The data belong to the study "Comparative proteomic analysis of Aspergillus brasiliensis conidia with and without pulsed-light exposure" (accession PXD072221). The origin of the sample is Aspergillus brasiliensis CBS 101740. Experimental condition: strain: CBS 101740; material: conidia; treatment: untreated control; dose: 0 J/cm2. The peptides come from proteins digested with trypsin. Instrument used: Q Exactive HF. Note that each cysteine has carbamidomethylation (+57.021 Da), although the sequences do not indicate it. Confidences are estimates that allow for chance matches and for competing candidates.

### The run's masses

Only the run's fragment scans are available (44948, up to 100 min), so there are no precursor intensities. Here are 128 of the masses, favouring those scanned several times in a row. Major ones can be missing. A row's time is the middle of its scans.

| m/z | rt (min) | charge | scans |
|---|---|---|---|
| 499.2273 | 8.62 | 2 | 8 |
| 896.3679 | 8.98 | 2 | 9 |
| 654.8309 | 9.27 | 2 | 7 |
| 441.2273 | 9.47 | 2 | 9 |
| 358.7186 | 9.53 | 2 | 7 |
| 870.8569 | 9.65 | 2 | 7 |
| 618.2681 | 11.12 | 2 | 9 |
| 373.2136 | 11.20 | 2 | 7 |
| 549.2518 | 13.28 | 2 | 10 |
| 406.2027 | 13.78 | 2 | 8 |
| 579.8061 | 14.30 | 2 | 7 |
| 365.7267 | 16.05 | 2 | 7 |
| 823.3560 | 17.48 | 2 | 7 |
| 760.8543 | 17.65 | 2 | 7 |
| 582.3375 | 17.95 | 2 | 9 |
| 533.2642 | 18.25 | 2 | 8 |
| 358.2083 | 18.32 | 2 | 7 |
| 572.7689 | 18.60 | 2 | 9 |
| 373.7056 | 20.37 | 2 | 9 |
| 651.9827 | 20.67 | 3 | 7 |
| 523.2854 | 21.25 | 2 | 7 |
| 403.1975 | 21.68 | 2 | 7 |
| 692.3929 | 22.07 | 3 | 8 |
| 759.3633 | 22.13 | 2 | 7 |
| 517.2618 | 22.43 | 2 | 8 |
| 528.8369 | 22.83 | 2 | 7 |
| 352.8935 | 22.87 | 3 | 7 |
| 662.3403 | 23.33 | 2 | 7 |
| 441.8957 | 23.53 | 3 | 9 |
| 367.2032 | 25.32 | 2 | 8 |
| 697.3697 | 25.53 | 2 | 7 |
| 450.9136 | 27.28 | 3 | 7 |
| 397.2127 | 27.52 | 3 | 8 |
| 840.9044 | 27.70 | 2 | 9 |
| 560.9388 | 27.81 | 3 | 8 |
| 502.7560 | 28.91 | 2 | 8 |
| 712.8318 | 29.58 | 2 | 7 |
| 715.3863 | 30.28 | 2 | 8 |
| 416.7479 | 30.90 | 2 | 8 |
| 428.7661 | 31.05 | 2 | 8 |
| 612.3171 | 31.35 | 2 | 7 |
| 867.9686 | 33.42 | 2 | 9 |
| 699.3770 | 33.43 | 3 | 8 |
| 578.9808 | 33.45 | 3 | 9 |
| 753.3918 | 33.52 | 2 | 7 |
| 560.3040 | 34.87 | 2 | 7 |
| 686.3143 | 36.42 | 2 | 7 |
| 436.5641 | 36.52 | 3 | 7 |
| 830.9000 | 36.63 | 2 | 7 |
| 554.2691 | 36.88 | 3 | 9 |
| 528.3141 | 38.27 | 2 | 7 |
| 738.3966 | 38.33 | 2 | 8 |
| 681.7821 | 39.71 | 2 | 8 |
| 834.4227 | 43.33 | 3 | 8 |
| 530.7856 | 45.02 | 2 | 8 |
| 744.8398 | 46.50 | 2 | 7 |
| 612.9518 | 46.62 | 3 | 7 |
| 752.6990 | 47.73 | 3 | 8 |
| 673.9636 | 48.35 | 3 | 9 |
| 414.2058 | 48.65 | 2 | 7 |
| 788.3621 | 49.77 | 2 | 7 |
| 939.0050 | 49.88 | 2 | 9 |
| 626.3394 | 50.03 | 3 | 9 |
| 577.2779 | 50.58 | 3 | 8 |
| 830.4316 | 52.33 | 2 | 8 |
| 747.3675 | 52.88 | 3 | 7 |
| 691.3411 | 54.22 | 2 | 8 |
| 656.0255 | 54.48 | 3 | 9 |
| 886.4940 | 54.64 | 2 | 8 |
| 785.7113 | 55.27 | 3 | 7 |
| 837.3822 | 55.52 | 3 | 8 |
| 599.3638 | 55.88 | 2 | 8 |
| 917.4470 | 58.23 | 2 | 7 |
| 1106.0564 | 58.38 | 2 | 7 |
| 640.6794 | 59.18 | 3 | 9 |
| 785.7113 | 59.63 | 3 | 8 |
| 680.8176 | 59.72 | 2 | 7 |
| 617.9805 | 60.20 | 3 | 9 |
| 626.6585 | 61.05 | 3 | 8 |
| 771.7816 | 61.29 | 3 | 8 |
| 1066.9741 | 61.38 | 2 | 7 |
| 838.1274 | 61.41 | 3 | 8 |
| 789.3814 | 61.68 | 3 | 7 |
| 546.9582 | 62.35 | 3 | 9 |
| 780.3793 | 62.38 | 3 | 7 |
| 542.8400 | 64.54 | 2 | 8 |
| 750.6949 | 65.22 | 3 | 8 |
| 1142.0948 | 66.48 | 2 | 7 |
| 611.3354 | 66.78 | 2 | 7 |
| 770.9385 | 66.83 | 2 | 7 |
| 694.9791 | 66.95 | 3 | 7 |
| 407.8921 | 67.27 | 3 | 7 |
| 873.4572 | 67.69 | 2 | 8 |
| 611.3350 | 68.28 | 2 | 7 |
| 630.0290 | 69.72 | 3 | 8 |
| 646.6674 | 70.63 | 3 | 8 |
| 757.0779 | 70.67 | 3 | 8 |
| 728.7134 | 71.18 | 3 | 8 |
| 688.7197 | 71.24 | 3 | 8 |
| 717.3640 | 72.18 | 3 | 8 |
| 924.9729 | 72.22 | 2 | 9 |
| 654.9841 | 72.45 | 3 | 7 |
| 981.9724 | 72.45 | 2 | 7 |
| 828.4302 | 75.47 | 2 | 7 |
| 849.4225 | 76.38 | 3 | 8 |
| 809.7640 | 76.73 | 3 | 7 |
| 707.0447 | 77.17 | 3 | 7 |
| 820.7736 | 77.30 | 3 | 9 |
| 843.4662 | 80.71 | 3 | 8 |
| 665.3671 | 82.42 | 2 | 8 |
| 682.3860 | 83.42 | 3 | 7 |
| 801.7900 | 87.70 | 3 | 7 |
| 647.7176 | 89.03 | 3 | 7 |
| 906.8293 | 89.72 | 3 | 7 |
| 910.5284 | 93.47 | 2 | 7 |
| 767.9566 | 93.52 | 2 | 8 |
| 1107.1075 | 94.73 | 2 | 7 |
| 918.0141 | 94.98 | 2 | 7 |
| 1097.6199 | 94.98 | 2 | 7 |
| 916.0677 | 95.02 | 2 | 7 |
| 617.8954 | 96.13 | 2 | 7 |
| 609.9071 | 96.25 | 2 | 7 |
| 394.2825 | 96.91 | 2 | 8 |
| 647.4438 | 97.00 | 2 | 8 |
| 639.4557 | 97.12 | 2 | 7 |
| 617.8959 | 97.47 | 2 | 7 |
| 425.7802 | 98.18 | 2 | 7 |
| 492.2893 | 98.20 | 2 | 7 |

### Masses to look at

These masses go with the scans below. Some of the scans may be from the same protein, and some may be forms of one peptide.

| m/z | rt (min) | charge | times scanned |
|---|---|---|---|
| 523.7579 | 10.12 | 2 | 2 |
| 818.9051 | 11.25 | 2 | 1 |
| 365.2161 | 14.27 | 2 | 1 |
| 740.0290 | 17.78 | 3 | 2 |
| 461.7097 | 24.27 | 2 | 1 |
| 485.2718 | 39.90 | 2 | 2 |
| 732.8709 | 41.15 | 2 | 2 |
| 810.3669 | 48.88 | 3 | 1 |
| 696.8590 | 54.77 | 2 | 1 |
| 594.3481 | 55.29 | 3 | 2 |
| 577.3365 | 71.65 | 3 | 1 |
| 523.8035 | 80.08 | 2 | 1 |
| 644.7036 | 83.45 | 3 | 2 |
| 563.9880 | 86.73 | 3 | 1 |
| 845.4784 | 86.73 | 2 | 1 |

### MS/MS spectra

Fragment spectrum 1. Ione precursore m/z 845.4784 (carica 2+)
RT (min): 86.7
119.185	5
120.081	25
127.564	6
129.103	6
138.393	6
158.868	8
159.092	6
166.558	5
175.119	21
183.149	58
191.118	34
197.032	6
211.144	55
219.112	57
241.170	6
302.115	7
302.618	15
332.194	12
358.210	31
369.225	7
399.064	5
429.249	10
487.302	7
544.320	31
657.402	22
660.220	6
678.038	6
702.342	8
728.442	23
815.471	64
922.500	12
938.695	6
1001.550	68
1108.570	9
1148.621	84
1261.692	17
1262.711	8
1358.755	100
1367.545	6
Rank 1: AFIPIFWSALGAQLR
Reliability: near certain
Annotated peaks: y1 at 175.119, y4 at 487.302, y5 at 544.320, y6 at 657.402, y7 at 728.442, y8 at 815.471, y9 at 1001.550, y10 at 1148.621, y11 at 1261.692, y12 at 1358.755, b2 at 219.112, b3 at 332.194, b4 at 429.249, a2 at 191.118, internal IP-CO at 183.149, internal IP at 211.144, internal FIP at 358.210, immonium F at 120.081, immonium W at 159.092

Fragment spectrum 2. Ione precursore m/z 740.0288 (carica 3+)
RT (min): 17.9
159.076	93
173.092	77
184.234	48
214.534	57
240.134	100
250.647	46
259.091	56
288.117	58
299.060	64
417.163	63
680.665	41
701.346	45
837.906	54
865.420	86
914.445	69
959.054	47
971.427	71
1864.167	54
Rank 1: SAEEKPAEEKATEEKAVETAA
Reliability: very likely
Annotated peaks: b2 at 159.076, b3 at 288.117, b4 at 417.163, b9 at 971.427, b17++ at 914.445

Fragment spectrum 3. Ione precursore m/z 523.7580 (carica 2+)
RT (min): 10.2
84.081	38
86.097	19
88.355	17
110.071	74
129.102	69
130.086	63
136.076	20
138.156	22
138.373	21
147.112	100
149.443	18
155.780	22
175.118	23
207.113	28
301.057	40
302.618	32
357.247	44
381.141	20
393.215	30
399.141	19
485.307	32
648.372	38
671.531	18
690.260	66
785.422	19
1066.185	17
Rank 1: CTHYGAPLK
Reliability: near certain
Annotated peaks: y1 at 147.112, y3 at 357.247, y5 at 485.307, y6 at 648.372, y7 at 785.422, y7++ at 393.215, b3 at 399.141, b6 at 690.260, y1-H2O at 129.102, y1-NH3 at 130.086, immonium K-NH3 at 84.081, immonium L/I at 86.097, immonium H at 110.071, immonium Y at 136.076

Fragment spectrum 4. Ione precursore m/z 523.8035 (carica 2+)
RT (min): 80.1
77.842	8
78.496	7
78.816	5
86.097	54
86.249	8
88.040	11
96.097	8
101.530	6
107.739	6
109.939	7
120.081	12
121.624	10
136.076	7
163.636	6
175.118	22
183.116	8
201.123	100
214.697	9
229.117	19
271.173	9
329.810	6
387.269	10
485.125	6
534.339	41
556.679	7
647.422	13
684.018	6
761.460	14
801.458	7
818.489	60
Rank 1: DLGNIFVLR
Reliability: near certain
Annotated peaks: y1 at 175.118, y3 at 387.269, y4 at 534.339, y5 at 647.422, y6 at 761.460, y7 at 818.489, b2 at 229.117, y2-NH3 at 271.173, y7-NH3 at 801.458, a1 at 88.040, a2 at 201.123, immonium L/I at 86.097, immonium F at 120.081

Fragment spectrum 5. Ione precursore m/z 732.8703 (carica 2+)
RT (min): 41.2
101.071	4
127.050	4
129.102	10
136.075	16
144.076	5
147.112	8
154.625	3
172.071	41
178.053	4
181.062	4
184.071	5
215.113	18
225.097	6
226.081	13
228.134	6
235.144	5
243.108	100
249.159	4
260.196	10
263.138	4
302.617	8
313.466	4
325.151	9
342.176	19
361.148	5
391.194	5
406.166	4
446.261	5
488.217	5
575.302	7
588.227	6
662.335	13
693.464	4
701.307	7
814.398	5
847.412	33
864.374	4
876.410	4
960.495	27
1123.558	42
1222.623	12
Rank 1: NGAVYINASEADIK
Reliability: near certain
Annotated peaks: y1 at 147.112, y2 at 260.196, y4 at 446.261, y5 at 575.302, y6 at 662.335, y8 at 847.412, y9 at 960.495, y10 at 1123.558, y11 at 1222.623, b2 at 172.071, b3 at 243.108, b4 at 342.176, y1-H2O at 129.102, b3-H2O at 225.097, b3-NH3 at 226.081, b4-NH3 at 325.151, b5-NH3 at 488.217, a2 at 144.076, a3 at 215.113, internal IN at 228.134, internal VY-CO at 235.144, internal VY at 263.138, internal YIN at 391.194, immonium Y at 136.075

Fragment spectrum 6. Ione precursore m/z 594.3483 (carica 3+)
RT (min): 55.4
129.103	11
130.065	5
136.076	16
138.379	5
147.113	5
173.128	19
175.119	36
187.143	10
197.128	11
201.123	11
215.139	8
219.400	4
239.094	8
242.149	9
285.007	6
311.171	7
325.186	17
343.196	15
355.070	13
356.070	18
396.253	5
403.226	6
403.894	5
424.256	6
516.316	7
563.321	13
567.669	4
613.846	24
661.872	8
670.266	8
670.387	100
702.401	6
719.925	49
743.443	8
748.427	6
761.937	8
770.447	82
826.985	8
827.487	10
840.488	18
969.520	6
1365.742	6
Rank 1: GAITVITREPNLIIDR
Reliability: near certain
Annotated peaks: y1 at 175.119, y3 at 403.226, y4 at 516.316, y6 at 743.443, y7 at 840.488, y8 at 969.520, y9++ at 563.321, y10++ at 613.846, y11++ at 670.387, y12++ at 719.925, y13++ at 770.447, y14++ at 826.985, b3 at 242.149, b4 at 343.196, y11-NH3++ at 661.872, y13-NH3++ at 761.937, b4-H2O at 325.186, b5-H2O at 424.256, internal TV-CO at 173.128, internal IT-CO at 187.143, internal IT-H2O at 197.128, internal TV at 201.123, internal IT at 215.139, y14++ isotope at 827.487

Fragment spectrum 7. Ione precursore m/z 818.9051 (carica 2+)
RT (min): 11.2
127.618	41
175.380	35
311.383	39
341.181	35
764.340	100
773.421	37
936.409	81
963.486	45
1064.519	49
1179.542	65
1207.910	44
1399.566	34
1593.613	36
Rank 1: LSASVDKATPSSGDSSK
Reliability: very likely
Annotated peaks: y8 at 764.340, y10 at 936.409, y11 at 1064.519, y12 at 1179.542, b4-H2O at 341.181

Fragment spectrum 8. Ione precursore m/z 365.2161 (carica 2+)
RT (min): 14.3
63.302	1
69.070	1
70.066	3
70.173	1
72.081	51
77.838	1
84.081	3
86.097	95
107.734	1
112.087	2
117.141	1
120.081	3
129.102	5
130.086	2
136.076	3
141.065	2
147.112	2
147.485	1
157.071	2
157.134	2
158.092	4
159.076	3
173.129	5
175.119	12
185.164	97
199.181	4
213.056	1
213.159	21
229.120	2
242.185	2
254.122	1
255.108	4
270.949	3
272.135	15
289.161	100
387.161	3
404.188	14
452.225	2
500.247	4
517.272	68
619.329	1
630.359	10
Rank 1: VILDGGR
Reliability: near certain
Annotated peaks: y1 at 175.119, y3 at 289.161, y4 at 404.188, y5 at 517.272, y6 at 630.359, b2 at 213.159, y1-NH3 at 158.092, y3-NH3 at 272.135, y4-NH3 at 387.161, y5-NH3 at 500.247, a2 at 185.164, internal LD at 229.120, immonium V at 72.081, immonium L/I at 86.097, immonium R-NH3 at 112.087

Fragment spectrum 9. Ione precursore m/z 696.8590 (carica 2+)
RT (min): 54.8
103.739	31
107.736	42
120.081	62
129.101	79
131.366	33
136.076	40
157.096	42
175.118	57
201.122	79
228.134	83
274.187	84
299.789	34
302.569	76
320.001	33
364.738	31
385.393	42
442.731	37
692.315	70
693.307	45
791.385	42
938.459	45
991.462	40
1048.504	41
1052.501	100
Rank 1: GVAINFVTSDDVR
Reliability: near certain
Annotated peaks: y1 at 175.118, y2 at 274.187, y6 at 692.315, y7 at 791.385, y8 at 938.459, y9 at 1052.501, b2 at 157.096, b3 at 228.134, a2 at 129.101, internal VT at 201.122, immonium F at 120.081

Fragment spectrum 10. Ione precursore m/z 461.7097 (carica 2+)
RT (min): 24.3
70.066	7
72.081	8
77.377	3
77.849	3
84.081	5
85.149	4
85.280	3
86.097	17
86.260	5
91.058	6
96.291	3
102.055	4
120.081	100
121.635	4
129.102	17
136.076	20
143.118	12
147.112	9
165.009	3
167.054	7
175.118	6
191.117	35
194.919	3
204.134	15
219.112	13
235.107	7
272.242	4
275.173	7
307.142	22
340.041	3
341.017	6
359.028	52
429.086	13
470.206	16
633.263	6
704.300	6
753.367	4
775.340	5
Rank 1: FAAYYCK
Reliability: near certain
Annotated peaks: y1 at 147.112, y2 at 307.142, y3 at 470.206, y4 at 633.263, y5 at 704.300, y6 at 775.340, b2 at 219.112, y1-H2O at 129.102, a2 at 191.117, internal AY at 235.107, immonium K-NH3 at 84.081, immonium F at 120.081, immonium Y at 136.076

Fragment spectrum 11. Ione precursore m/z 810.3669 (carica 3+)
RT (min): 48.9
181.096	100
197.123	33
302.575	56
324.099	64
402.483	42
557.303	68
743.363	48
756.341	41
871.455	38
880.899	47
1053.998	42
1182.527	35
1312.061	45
Rank 1: YCGSTVGGWDDLVM(ox)KGEPQNAK selected as M+1
Reliability: toss-up
Alternative assignments: YCGSTVGGW(ox)DDLVMKGEPQNAK selected as M+1 (long shot)
The doubt is over which residue is modified.
Annotated peaks under the best match: y5 at 557.303, y7 at 743.363, y8 at 871.455, b2 at 324.099

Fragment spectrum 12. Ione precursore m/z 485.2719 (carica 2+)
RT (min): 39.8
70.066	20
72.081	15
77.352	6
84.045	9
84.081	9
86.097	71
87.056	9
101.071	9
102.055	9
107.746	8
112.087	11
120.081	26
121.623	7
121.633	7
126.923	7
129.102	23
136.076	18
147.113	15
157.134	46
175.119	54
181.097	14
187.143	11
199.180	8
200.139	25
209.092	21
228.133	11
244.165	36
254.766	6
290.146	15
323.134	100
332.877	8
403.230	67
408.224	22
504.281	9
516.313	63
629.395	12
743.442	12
Against scan 6, this peptide measures about 811.49 Da lighter. The peaks in common include scan 6's y1, y3, y4 and y6.
Rank 1: EPNLIIDR
Reliability: near certain
Annotated peaks: y1 at 175.119, y2 at 290.146, y3 at 403.230, y4 at 516.313, y5 at 629.395, y6 at 743.442, b2-H2O at 209.092, b3-H2O at 323.134, a1 at 102.055, internal NL-CO at 200.139, internal NL at 228.133, immonium P at 70.066, immonium E-H2O at 84.045, immonium L/I at 86.097, immonium N at 87.056, immonium R-NH3 at 112.087

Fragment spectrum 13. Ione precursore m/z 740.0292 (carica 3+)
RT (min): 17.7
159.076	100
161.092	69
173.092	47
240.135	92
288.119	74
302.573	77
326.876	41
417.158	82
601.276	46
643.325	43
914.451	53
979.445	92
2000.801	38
Same precursor as scan 2 and at about the same time. Shared peaks include scan 2's b2, b3, b4 and b17++.
Rank 1: SAEEKPAEEKATEEKAVETAA
Reliability: very likely
Annotated peaks: y2 at 161.092, b2 at 159.076, b3 at 288.119, b4 at 417.158, b17++ at 914.451, internal AT at 173.092

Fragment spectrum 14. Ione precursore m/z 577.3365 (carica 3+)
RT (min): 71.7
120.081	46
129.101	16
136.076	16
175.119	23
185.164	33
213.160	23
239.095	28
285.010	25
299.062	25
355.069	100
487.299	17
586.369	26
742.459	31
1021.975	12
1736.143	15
Rank 1: LVIVGGGSGTFGVVQAIR
Reliability: very likely
Annotated peaks: y1 at 175.119, y4 at 487.299, y5 at 586.369, y7 at 742.459, b2 at 213.160, a2 at 185.164, immonium F at 120.081

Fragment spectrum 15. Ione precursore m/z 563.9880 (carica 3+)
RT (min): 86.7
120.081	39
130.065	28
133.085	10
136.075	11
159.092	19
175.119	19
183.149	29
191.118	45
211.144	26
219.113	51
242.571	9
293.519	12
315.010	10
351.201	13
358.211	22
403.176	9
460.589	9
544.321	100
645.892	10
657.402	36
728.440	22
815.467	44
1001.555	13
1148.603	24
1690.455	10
Same neutral mass as scan 1, in a different charge state and at about the same time. The peaks in common include that scan's b2, y1, y5, y6, y7, y8, y9 and y10.
Rank 1: AFIPIFWSALGAQLR
Reliability: near certain
Annotated peaks: y1 at 175.119, y5 at 544.321, y6 at 657.402, y7 at 728.440, y8 at 815.467, y9 at 1001.555, y10 at 1148.603, b2 at 219.113, a2 at 191.118, internal IP-CO at 183.149, internal IP at 211.144, internal FIP at 358.211, immonium F at 120.081, immonium W at 159.092

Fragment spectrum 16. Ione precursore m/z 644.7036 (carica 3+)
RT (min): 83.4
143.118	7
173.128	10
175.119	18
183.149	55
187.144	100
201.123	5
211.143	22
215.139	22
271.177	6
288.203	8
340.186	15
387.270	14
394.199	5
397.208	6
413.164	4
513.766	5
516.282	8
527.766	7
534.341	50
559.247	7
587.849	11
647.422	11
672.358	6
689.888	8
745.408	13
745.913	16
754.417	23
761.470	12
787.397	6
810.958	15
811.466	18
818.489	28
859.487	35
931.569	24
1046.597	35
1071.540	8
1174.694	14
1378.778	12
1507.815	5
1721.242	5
Relative to scan 4, this peptide measures about 885.50 Da heavier. The peaks in common include that scan's y1, y3, y4, y5, y6 and y7.
Rank 1: TLPLEGFKDLGNIFVLR
Reliability: near certain
Annotated peaks: y1 at 175.119, y2 at 288.203, y3 at 387.270, y4 at 534.341, y5 at 647.422, y6 at 761.470, y7 at 818.489, y8 at 931.569, y9 at 1046.597, y10 at 1174.694, y10++ at 587.849, y12 at 1378.778, y12++ at 689.888, y13 at 1507.815, y13++ at 754.417, y14++ at 810.958, y15++ at 859.487, b2 at 215.139, y2-NH3 at 271.177, y13-H2O++ at 745.408, y13-NH3++ at 745.913, a2 at 187.144, internal LP-CO at 183.149, internal LP at 211.143, internal PLE at 340.186, internal PLEG at 397.208, y14++ isotope at 811.466

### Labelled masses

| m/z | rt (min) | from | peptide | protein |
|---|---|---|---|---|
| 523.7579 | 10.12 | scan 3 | CTHYGAPLK | Rieske domain-containing protein (A0A1L9U4J5) |
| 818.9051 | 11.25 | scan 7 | LSASVDKATPSSGDSSK | Rieske domain-containing protein (A0A1L9U4J5) |
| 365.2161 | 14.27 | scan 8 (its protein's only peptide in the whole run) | VILDGGR | Uncharacterized protein (A0A1L9UXZ2) (rests on one peptide) |
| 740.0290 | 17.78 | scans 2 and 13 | SAEEKPAEEKATEEKAVETAA | PWWP domain-containing protein (A0A1L9UIT6) |
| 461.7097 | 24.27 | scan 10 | FAAYYCK | Rieske domain-containing protein (A0A1L9U4J5) |
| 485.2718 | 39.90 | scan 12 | EPNLIIDR | Rieske domain-containing protein (A0A1L9U4J5) |
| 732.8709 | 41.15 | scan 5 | NGAVYINASEADIK | Rieske domain-containing protein (A0A1L9U4J5) |
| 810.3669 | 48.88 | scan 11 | YCGSTVGGWDDLVM(ox)KGEPQNAK selected as M+1 (only a guess) | Rieske domain-containing protein (A0A1L9U4J5), if the peptide is right |
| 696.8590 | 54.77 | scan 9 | GVAINFVTSDDVR | ATP-dependent RNA helicase FAL1 (A0A1L9UW26) |
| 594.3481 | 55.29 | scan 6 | GAITVITREPNLIIDR | Rieske domain-containing protein (A0A1L9U4J5) |
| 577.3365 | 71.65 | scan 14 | LVIVGGGSGTFGVVQAIR | Rieske domain-containing protein (A0A1L9U4J5) |
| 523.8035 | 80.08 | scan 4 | DLGNIFVLR | Rieske domain-containing protein (A0A1L9U4J5) |
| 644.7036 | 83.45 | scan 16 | TLPLEGFKDLGNIFVLR | Rieske domain-containing protein (A0A1L9U4J5) |
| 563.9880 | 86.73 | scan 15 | AFIPIFWSALGAQLR | Rieske domain-containing protein (A0A1L9U4J5) |
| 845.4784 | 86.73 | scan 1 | AFIPIFWSALGAQLR | Rieske domain-containing protein (A0A1L9U4J5) |

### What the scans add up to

- Scans 1, 3, 4, 5, 6, 7, 10, 12, 14, 15 and 16: 10 peptides of Rieske domain-containing protein (ASPBRDRAFT_200894, A0A1L9U4J5). These scans cover residues 50-58, 102-115, 133-150, 156-171, 238-254, 331-347, 462-476 and 499-505 of its 556 residues. Scan 11 may belong here too.